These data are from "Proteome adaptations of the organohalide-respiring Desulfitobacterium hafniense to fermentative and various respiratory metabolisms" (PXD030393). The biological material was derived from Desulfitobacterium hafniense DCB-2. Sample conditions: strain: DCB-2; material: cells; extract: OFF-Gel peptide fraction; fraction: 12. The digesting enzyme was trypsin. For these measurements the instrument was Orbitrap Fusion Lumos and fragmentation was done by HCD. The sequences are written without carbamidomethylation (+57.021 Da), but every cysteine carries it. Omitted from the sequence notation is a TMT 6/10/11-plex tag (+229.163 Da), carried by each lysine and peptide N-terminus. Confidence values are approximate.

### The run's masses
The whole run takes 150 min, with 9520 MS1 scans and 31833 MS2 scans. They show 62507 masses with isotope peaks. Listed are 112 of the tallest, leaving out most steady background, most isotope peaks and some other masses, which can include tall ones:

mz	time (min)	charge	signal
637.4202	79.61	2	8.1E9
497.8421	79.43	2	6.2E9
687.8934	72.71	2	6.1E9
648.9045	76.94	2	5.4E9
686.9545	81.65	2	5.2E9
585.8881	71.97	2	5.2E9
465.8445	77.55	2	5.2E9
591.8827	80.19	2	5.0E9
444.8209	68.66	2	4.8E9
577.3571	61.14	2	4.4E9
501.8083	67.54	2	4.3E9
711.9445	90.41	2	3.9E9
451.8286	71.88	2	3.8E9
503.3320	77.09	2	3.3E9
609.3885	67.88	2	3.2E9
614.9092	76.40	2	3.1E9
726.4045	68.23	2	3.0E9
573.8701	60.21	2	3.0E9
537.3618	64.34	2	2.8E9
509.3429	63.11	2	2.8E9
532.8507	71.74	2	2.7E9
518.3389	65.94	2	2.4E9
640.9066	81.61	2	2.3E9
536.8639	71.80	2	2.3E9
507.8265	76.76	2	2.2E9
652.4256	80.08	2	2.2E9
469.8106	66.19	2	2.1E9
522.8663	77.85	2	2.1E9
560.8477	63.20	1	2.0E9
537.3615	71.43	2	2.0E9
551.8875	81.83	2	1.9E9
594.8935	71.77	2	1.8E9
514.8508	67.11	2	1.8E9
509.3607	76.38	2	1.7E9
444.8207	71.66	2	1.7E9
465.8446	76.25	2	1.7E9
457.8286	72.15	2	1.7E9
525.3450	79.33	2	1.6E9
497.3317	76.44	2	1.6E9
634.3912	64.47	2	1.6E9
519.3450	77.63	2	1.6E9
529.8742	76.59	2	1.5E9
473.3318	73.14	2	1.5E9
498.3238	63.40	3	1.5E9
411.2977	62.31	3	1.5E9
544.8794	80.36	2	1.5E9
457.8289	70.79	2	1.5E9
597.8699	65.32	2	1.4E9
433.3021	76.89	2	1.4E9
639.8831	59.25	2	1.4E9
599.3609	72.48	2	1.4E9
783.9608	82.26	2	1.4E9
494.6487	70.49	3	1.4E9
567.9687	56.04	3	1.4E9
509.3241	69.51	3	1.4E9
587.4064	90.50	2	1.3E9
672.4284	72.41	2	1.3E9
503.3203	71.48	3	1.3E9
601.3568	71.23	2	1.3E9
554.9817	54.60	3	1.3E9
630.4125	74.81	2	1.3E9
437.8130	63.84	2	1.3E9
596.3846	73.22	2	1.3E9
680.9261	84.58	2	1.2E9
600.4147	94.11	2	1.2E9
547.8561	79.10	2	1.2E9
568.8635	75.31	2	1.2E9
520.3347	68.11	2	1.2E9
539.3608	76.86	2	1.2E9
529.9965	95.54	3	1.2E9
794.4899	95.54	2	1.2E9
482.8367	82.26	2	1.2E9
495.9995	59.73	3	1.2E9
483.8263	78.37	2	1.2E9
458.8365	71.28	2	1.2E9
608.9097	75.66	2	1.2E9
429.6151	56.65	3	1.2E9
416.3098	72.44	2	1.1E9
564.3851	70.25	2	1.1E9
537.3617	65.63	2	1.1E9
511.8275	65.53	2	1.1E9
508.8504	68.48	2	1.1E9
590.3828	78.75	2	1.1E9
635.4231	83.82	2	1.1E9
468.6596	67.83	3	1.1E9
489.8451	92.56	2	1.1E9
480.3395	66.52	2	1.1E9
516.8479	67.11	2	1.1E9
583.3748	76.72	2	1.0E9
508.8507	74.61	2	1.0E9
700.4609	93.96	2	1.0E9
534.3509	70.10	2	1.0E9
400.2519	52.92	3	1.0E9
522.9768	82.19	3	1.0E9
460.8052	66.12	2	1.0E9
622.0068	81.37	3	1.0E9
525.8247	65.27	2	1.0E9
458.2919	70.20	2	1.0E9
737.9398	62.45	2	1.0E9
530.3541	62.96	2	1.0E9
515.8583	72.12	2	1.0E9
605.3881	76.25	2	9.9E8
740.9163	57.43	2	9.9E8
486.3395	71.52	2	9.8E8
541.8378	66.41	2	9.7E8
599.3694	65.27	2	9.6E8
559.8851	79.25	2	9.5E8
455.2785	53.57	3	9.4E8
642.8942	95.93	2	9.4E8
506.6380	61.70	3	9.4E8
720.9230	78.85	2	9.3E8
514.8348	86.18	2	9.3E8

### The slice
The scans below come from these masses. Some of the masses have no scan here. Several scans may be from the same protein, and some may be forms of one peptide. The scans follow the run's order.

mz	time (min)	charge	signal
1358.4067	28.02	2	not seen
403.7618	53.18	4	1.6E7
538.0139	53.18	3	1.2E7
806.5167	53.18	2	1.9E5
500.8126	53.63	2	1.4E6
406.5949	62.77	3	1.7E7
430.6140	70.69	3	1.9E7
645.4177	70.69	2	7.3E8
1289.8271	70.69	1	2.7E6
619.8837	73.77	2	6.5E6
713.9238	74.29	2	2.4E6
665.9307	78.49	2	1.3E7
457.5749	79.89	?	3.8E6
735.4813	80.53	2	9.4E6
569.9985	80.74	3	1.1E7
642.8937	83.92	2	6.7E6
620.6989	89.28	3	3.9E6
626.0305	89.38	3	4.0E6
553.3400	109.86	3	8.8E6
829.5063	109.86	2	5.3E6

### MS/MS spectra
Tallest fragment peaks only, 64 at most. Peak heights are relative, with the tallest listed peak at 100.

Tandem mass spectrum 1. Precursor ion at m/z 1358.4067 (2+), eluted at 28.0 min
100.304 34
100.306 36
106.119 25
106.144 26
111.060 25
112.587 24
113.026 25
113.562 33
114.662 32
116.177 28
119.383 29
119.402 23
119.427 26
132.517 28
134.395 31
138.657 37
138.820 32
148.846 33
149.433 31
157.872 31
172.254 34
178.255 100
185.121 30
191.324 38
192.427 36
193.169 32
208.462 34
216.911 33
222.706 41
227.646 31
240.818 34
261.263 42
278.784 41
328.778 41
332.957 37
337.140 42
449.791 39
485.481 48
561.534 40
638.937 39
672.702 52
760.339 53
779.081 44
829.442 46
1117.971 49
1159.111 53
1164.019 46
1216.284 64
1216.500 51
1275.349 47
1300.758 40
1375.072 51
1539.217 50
Peptide call: no peptide assigned

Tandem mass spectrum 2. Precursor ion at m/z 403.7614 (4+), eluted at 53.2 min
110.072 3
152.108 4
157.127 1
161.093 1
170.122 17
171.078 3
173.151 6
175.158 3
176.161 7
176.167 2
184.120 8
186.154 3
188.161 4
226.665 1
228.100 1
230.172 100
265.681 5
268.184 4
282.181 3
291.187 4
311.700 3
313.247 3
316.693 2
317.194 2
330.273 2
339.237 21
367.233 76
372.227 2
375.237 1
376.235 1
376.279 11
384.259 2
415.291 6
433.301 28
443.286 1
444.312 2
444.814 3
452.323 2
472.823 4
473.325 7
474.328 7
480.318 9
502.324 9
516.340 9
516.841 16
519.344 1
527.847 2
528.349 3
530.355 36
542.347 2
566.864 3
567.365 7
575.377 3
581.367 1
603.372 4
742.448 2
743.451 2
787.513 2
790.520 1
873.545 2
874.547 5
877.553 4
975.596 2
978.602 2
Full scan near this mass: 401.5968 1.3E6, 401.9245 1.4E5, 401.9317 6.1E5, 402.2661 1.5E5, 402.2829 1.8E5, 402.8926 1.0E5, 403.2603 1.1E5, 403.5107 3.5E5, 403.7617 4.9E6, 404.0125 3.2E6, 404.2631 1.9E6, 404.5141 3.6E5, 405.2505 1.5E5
Peptide call: HLTSGKPGK
Conf.: confident, 99%
Protein: ATP synthase subunit a (atpB, B8FZ40)
Annotation:
230.172,tag ion
367.233,b(1)
530.355,y(3)
433.301,y(2)
339.237,a(1)
376.279,y(1)
502.324,int(SGK)
516.340,y(6)^2+
480.318,b(2)
184.120,b(1)^2+
415.291,y(2)-18
265.681,y(3)^2+
472.823,y(5)^2+
291.187,b(3)^2+
603.372,int(TSGK)
110.072,H immonium
282.181,b(3)-18^2+
566.864,y(7)^2+
452.323,a(2)
444.312,y(4)^2+
581.367,b(3)

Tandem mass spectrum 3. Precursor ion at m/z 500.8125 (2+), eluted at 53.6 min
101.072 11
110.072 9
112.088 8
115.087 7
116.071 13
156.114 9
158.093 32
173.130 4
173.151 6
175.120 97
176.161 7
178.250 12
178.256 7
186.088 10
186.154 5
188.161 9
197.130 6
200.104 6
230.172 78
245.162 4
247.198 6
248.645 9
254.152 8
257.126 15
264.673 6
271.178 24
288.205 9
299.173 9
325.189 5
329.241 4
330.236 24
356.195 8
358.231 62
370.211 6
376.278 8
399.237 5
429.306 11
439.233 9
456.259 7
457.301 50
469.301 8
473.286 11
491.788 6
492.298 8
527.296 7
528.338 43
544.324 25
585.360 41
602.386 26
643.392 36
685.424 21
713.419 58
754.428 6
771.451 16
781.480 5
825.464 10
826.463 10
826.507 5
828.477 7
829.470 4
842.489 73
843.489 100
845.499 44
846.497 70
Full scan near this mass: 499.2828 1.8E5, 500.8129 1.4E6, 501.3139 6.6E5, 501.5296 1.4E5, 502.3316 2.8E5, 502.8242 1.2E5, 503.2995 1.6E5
Peptide call: QVAGQLR
Conf.: confident, 99%
Protein: ATP synthase subunit alpha (atpA, B8FZ36)
Annotation:
175.120,y(1)
230.172,tag ion
358.231,b(1)
713.419,b(5)
457.301,b(2)
528.338,b(3)
585.360,b(4)
643.392,y(6)
158.093,y(1)-17
544.324,y(5)
271.178,y(2)-17
330.236,a(1)
685.424,a(5)
257.126,int(AGQ)
429.306,a(2)
473.286,y(4)
101.072,Q immonium
186.088,int(GQ)
299.173,int(GQL)
288.205,y(2)
492.298,parent-17^2+
112.088,R-17 immonium
356.195,int(VAGQ)
456.259,y(4)-17
527.296,y(5)-17
370.211,int(AGQL)
399.237,y(3)-17
826.507,b(6)

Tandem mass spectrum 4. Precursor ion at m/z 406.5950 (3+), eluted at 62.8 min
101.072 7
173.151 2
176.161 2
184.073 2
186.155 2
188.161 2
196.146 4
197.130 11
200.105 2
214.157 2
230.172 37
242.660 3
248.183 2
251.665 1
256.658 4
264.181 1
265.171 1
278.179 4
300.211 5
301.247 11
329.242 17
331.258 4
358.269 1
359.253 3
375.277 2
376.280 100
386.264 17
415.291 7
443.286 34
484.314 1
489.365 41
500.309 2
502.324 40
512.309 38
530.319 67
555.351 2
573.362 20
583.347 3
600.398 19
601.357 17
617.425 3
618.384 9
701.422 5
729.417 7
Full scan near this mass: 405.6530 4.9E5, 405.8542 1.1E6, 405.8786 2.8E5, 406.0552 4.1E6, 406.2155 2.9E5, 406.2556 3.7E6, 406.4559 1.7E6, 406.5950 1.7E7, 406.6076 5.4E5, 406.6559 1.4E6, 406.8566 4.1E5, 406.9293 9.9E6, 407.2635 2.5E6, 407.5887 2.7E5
Peptide call: VGGSAQIK
Conf.: confident, 99%
Protein: ATP synthase subunit alpha (atpA, B8FZ36)
Annotation:
376.280,y(1)
530.319,b(4)
489.365,y(2)
502.324,a(4)
512.309,b(4)-18
230.172,tag ion
443.286,b(3)
573.362,a(5)
600.398,y(3)-17
601.357,b(5)
329.242,b(1)
386.264,b(2)
301.247,a(1)
729.417,b(6)
415.291,a(3)
101.072,Q immonium
701.422,a(6)
278.179,y(6)^3+
617.425,y(3)
359.253,y(1)-17
583.347,b(5)-18
200.105,int(AQ)
358.269,a(2)

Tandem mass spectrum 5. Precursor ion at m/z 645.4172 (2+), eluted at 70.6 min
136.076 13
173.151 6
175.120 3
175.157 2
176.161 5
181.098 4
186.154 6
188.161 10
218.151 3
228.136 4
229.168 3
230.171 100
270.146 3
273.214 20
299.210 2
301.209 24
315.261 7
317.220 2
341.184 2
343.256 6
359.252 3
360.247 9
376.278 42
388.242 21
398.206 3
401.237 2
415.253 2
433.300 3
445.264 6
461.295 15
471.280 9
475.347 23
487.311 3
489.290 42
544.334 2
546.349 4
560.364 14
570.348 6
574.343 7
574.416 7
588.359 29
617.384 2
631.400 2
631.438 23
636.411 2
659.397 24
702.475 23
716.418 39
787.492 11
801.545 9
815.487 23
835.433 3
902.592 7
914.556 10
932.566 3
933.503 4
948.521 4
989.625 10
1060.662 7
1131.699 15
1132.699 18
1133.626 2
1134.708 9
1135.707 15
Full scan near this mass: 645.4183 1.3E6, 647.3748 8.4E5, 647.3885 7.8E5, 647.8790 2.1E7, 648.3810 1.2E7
Peptide call: ASTVAGVVK
Conf.: confident, 99%
Protein: ATP synthase subunit alpha (atpA, B8FZ36)
Annotation:
230.171,tag ion
489.290,b(3)
376.278,y(1)
716.418,b(6)
588.359,b(4)
659.397,b(5)
301.209,b(1)
815.487,b(7)
475.347,y(2)
631.438,y(4)
702.475,y(5)
388.242,b(2)
273.214,a(1)
461.295,a(3)
560.364,a(4)
787.492,a(7)
989.625,y(8)
914.556,b(8)
360.247,a(2)
801.545,y(6)
471.280,b(3)-18
902.592,y(7)
574.416,y(3)
570.348,b(4)-18
228.136,int(VAG)
359.252,y(1)-17
636.411,parent-18^2+
631.400,a(5)

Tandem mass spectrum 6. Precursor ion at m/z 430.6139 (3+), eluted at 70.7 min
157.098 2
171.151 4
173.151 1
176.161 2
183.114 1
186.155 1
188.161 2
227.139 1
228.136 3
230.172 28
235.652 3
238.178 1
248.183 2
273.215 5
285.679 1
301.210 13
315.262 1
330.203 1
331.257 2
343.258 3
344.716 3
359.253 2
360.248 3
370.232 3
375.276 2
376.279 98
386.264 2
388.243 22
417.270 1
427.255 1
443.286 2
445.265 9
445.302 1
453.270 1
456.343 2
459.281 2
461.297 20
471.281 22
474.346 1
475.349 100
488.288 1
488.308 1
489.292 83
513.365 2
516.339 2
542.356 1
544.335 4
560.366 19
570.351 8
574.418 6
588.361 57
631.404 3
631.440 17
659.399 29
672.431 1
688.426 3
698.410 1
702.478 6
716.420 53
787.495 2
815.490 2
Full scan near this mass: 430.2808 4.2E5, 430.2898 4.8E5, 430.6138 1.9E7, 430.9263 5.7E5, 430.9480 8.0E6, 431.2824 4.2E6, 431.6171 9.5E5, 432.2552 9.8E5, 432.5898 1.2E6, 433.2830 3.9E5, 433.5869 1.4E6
Same neutral mass as scan 5, at another charge and at about the same time. Recurring here: scan 5's b(5), b(6), b(7), y(1), y(2), y(3), y(4) and y(5).
Peptide call: ASTVAGVVK
Conf.: confident, 99%
Protein: ATP synthase subunit alpha (atpA, B8FZ36)
Annotation:
475.349,y(2)
376.279,y(1)
489.292,b(3)
588.361,b(4)
716.420,b(6)
659.399,b(5)
230.172,tag ion
471.281,b(3)-18
388.243,b(2)
461.297,a(3)
560.366,a(4)
631.440,y(4)
301.210,b(1)
570.351,b(4)-18
574.418,y(3)
702.478,y(5)
273.215,a(1)
360.248,a(2)
688.426,a(6)
228.136,int(VAG)
631.404,a(5)
370.232,b(2)-18
787.495,a(7)
157.098,int(GV)
815.490,b(7)
359.253,y(1)-17
443.286,y(7)-17^2+
238.178,y(2)^2+
698.410,b(6)-18

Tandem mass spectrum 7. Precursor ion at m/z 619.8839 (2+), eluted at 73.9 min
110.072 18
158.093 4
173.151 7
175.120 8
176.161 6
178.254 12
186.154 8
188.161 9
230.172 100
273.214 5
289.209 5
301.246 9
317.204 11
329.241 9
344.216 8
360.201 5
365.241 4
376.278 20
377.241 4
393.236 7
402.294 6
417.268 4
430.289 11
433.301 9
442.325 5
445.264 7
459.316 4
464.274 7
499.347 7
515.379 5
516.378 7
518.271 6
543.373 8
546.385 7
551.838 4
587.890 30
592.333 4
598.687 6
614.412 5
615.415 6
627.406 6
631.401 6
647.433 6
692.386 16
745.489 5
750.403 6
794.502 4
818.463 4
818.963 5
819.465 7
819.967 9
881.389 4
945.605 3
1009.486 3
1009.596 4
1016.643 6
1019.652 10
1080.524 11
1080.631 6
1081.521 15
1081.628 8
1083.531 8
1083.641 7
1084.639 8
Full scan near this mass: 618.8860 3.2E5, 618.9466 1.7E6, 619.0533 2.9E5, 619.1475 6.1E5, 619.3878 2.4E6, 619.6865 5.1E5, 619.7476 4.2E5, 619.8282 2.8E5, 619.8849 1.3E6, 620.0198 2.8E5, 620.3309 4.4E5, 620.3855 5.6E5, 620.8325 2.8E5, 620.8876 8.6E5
Peptide call: NTFTGIK
Conf.: probable, 90%
Protein: Binding-protein-dependent transport systems inner membrane component (Dhaf_2803, B8FXA8)
Annotation:
230.172,tag ion
376.278,y(1)
344.216,b(1)
445.264,b(2)
546.385,y(3)
647.433,y(4)
750.403,b(5)
592.333,b(3)
417.268,a(2)
794.502,y(5)

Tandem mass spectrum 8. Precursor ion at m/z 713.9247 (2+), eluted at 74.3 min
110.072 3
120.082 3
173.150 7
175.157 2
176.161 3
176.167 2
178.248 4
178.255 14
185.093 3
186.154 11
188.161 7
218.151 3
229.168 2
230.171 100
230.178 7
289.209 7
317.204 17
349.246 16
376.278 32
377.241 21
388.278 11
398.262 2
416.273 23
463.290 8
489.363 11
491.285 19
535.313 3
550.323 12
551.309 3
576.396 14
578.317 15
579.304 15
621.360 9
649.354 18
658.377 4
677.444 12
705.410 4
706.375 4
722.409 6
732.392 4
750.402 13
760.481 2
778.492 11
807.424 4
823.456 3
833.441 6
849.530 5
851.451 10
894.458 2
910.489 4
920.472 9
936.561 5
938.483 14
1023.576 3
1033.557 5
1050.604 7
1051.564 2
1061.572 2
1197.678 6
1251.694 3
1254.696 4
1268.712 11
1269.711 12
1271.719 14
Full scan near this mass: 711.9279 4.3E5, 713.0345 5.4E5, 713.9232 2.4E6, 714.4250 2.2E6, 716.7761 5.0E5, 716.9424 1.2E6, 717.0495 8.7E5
Peptide call: FNSATTSIK
Conf.: confident, 99%
Protein: Prokaryotic membrane lipoprotein lipid attachment site profile (Dhaf_0950, B8FYC5)
Annotation:
230.171,tag ion
376.278,y(1)
377.241,b(1)
491.285,b(2)
649.354,b(4)
349.246,a(1)
578.317,b(3)
938.483,b(7)
576.396,y(3)
750.402,b(5)
677.444,y(4)
550.323,a(3)
489.363,y(2)
778.492,y(5)
851.451,b(6)
621.360,a(4)
920.472,b(7)-18
463.290,a(2)
1050.604,y(8)
833.441,b(6)-18
722.409,a(5)
936.561,y(7)
849.530,y(6)
1033.557,b(8)-18
732.392,b(5)-18
705.410,parent-17^2+
910.489,a(7)
1023.576,a(8)
120.082,F immonium
823.456,a(6)
1051.564,b(8)
760.481,y(5)-18

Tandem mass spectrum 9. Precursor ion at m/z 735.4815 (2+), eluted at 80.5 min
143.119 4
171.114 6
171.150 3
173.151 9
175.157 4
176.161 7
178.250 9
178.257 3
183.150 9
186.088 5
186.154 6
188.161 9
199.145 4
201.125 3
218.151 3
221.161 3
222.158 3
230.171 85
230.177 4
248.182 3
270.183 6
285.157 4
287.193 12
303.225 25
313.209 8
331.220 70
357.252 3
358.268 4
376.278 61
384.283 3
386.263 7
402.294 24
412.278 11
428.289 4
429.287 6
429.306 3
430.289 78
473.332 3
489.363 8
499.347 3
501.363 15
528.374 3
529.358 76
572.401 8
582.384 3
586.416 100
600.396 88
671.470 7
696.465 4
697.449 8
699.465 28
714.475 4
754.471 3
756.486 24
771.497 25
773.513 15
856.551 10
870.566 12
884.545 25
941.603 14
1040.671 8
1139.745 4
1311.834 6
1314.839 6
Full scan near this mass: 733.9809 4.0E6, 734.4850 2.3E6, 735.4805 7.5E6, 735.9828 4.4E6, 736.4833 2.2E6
Peptide call: TVVAVGQPIK
Conf.: confident, 99%
Protein: Methyl-accepting chemotaxis sensory transducer with Cache sensor (Dhaf_3311, B8G2H9)
Annotation:
586.416,y(3)
600.396,b(4)
230.171,tag ion
430.289,b(2)
529.358,b(3)
331.220,b(1)
376.278,y(1)
699.465,b(5)
771.497,y(5)
884.545,b(7)
303.225,a(1)
402.294,a(2)
756.486,b(6)
501.363,a(3)
941.603,y(7)
870.566,y(6)
412.278,b(2)-18
856.551,a(7)
489.363,y(2)
1040.671,y(8)
697.449,y(4)-17
572.401,a(4)
671.470,a(5)
171.114,int(VA)
270.183,int(VVA)
186.088,int(GQ)
714.475,y(4)
696.465,y(4)-18
358.268,y(1)-18
285.157,int(VGQ)
1139.745,y(9)
143.119,int(VA-28)
199.145,int(VV)
754.471,y(5)-17
171.150,int(VV-28)
582.384,b(4)-18

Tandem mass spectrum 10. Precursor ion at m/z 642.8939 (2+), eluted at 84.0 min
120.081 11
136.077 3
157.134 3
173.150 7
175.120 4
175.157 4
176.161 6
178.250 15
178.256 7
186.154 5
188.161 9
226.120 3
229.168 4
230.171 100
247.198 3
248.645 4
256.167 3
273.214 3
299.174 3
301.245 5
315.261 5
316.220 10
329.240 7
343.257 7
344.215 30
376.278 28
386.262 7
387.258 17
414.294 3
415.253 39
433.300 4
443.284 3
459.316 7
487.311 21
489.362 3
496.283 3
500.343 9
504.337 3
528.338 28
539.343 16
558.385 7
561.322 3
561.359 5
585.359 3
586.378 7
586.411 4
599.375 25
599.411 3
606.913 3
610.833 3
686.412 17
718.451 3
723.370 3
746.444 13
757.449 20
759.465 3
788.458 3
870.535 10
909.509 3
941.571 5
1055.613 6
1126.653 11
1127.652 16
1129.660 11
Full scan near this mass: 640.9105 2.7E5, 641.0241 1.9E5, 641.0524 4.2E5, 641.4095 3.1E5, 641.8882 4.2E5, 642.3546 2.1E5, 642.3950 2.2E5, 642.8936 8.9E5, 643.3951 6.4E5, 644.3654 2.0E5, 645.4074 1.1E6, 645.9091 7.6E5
Peptide call: NAIAFYK
Conf.: confident, 99%
Protein: Class II aldolase/adducin family protein (Dhaf_3420, B8FPK6)
Annotation:
230.171,tag ion
415.253,b(2)
344.215,b(1)
376.278,y(1)
528.338,b(3)
599.375,b(4)
757.449,y(4)
387.258,a(2)
686.412,y(3)
539.343,y(2)
746.444,b(5)
120.081,F immonium
870.535,y(5)
316.220,a(1)
500.343,a(3)
941.571,y(6)
718.451,a(5)
909.509,b(6)
136.077,Y immonium
256.167,int(AIA)

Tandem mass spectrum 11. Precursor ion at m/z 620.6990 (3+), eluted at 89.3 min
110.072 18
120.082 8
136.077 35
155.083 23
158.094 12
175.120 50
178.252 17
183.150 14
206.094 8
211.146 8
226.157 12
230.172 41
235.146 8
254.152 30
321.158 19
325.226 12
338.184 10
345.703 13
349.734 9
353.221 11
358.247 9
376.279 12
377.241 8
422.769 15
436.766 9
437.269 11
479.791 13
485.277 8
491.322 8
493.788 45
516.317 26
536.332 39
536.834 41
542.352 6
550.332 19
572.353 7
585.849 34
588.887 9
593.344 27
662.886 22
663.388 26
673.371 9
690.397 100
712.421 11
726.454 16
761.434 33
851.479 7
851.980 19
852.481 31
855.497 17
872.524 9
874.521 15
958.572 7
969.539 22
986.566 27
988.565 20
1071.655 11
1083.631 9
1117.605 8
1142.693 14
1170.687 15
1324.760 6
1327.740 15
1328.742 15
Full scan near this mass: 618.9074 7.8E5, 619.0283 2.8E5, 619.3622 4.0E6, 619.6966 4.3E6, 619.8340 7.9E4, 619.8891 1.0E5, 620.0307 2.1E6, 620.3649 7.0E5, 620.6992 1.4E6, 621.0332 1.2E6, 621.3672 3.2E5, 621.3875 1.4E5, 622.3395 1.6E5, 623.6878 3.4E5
Peptide call: FRPIENIAPGVVYR
Conf.: confident, 99%
Protein: ATP synthase subunit alpha (atpA, B8FZ36)
Annotation:
690.397,y(6)
175.120,y(1)
493.788,b(6)^2+
230.172,tag ion
136.077,Y immonium
585.849,b(8)^2+
761.434,y(7)
254.152,int(PGV)
986.566,b(6)
593.344,y(5)
516.317,b(2)-17
663.388,b(10)^2+ isotope
155.083,int(PG)
662.886,b(10)^2+
969.539,b(6)-17
988.565,y(9)
550.332,b(7)^2+
321.158,y(2)-17
855.497,b(5)-17
726.454,b(4)-17
1170.687,b(8)
1328.742,y(12) isotope
874.521,y(8)
1327.740,y(12)
183.150,int(PI-28)
1142.693,a(8)
345.703,y(6)^2+
158.094,y(1)-17
353.221,int(PGVV)
712.421,b(11)^2+
338.184,y(2)
872.524,b(5)
436.766,b(5)^2+
673.371,y(6)-17
120.082,F immonium
377.241,b(1)
485.277,b(6)-17^2+
1117.605,y(10)
211.146,int(PI)
958.572,a(6)
1324.760,b(10)

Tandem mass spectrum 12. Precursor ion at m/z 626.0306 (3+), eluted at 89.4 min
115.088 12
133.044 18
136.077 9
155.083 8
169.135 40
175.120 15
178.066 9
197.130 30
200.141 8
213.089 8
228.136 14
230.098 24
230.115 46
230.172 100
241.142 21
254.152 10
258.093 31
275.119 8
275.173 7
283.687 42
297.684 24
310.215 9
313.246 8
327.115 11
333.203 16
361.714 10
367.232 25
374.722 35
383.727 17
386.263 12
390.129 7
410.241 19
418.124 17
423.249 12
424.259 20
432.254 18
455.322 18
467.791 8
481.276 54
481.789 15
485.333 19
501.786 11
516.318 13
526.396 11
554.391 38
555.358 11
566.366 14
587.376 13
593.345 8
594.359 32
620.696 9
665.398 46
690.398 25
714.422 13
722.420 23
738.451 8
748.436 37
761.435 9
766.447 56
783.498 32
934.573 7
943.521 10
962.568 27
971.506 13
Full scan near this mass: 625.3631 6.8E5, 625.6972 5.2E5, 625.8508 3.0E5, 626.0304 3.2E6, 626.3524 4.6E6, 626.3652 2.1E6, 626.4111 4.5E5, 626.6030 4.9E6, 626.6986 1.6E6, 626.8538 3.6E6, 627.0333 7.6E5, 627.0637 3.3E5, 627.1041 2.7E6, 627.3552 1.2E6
Peptide call: FRP(+15.99)IENIAPGVVYR
Conf.: unlikely, 35%
Runners-up: something else, likely, 65%
Protein: ATP synthase subunit alpha (atpA, B8FZ36), if the peptide is right
Annotation:
230.172,tag ion
690.398,y(6)
175.120,y(1)
516.318,b(2)-17
501.786,b(6)^2+
761.435,y(7)
136.077,Y immonium
593.345,y(5)

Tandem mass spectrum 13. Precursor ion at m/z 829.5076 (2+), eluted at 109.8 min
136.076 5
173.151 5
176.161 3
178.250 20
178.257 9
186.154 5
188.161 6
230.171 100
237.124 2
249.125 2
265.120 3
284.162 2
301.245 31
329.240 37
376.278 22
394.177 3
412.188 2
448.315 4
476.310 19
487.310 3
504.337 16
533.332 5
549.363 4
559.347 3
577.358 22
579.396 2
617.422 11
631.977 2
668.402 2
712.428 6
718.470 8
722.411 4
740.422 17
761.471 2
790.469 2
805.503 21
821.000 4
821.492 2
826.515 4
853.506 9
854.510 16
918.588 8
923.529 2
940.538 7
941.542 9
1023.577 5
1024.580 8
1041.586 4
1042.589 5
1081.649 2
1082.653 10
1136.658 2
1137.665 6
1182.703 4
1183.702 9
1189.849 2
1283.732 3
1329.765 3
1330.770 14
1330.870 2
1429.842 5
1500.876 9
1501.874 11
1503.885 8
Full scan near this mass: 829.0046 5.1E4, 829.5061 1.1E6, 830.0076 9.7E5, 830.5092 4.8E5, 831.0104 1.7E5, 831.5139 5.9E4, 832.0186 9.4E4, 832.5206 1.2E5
Peptide call: VFTYLSTLQK
Conf.: confident, 99%
Protein: Methyl-accepting chemotaxis sensory transducer with Cache sensor (Dhaf_3311, B8G2H9)
Annotation:
230.171,tag ion
329.240,b(1)
301.245,a(1)
376.278,y(1)
577.358,b(3)
805.503,y(5)
476.310,b(2)
740.422,b(4)
504.337,y(2)
617.422,y(3)
853.506,b(5)
918.588,y(6)
718.470,y(4)
940.538,b(6)
712.428,a(4)
1023.577,b(7)-18
136.076,Y immonium
1042.589,b(7) isotope
1182.703,y(8)
549.363,a(3)
722.411,b(4)-18
1041.586,b(7)
448.315,a(2)
487.310,y(2)-17
394.177,int(FTY-18)
559.347,b(3)-18
1329.765,y(9)
265.120,int(TY)
412.188,int(FTY)
237.124,int(TY-28)
1081.649,y(7)
1136.658,b(8)-18
249.125,int(FT)

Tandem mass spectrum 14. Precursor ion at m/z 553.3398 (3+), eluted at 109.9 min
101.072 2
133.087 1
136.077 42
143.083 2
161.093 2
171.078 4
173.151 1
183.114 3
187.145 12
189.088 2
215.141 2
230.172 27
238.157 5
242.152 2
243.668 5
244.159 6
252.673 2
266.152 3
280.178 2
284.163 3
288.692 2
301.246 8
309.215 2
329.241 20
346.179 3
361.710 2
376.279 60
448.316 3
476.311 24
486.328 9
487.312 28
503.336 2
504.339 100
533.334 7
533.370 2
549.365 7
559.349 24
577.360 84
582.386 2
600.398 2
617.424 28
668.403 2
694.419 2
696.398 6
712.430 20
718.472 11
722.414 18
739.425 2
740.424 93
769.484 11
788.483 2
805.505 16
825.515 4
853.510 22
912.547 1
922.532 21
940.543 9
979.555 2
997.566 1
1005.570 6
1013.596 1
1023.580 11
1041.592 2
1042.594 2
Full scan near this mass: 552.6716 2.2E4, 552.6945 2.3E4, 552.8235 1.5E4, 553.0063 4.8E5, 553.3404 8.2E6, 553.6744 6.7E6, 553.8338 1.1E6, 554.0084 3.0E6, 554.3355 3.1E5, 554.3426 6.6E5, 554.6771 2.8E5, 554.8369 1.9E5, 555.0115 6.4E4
Same neutral mass as scan 13, in a different charge state and at about the same time. The peaks in common include scan 13's b(5), b(6), b(7), y(1), y(2), y(3), y(4) and y(5).
Peptide call: VFTYLSTLQK
Conf.: confident, 99%
Protein: Methyl-accepting chemotaxis sensory transducer with Cache sensor (Dhaf_3311, B8G2H9)
Annotation:
504.339,y(2)
740.424,b(4)
577.360,b(3)
376.279,y(1)
136.077,Y immonium
487.312,y(2)-17
617.424,y(3)
230.172,tag ion
476.311,b(2)
559.349,b(3)-18
853.510,b(5)
922.532,b(6)-18
712.430,a(4)
329.241,b(1)
722.414,b(4)-18
805.505,y(5)
187.145,int(TL-28)
718.472,y(4)
1023.580,b(7)-18
486.328,y(2)-18
940.543,b(6)
301.246,a(1)
549.365,a(3)
244.159,y(2)-17^2+
171.078,int(ST-18)
825.515,a(5)
448.316,a(2)
242.152,int(LQ)
189.088,int(ST)
1042.594,b(7) isotope
215.141,int(TL)
252.673,y(2)^2+
309.215,y(3)^2+
1041.592,b(7)
161.093,int(ST-28)
101.072,Q immonium
788.483,y(5)-17
600.398,y(3)-17
912.547,a(6)
1013.596,a(7)

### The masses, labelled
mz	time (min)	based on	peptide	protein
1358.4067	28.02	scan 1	unknown	-
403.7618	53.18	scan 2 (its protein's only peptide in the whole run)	HLTSGKPGK	atpB (rests on one peptide)
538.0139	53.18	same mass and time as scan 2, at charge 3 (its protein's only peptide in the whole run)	HLTSGKPGK	atpB (rests on one peptide)
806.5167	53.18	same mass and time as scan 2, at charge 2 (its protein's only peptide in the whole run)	HLTSGKPGK	atpB (rests on one peptide)
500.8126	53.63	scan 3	QVAGQLR	atpA
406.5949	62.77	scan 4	VGGSAQIK	atpA
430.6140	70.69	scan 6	ASTVAGVVK	atpA
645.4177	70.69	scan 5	ASTVAGVVK	atpA
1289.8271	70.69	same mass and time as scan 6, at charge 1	ASTVAGVVK	atpA
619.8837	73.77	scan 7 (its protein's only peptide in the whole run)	NTFTGIK	Binding-protein-dependent transport systems inner membrane component (B8FXA8) (rests on one peptide)
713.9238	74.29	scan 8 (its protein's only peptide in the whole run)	FNSATTSIK	Prokaryotic membrane lipoprotein lipid attachment site profile (B8FYC5) (rests on one peptide)
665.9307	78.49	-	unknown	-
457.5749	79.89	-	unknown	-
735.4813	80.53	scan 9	TVVAVGQPIK	Methyl-accepting chemotaxis sensory transducer with Cache sensor (B8G2H9)
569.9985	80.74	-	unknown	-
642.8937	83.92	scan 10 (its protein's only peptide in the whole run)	NAIAFYK	Class II aldolase/adducin family protein (B8FPK6) (rests on one peptide)
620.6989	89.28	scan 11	FRPIENIAPGVVYR	atpA
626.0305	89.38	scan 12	FRP(+15.99)IENIAPGVVYR (only a guess)	atpA, if the peptide is right
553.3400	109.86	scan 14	VFTYLSTLQK	Methyl-accepting chemotaxis sensory transducer with Cache sensor (B8G2H9)
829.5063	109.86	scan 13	VFTYLSTLQK	Methyl-accepting chemotaxis sensory transducer with Cache sensor (B8G2H9)

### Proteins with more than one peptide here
- Scans 3, 4, 5, 6 and 11: 4 peptides of ATP synthase subunit alpha (atpA, B8FZ36). These scans cover residues 126-139, 202-210, 366-373 and 377-383 of its 502 residues. Scan 12 may belong here too.
- Scans 9, 13 and 14: 2 peptides of Methyl-accepting chemotaxis sensory transducer with Cache sensor (Dhaf_3311, B8G2H9). These scans cover residues 116-125 and 184-193 of its 695 residues.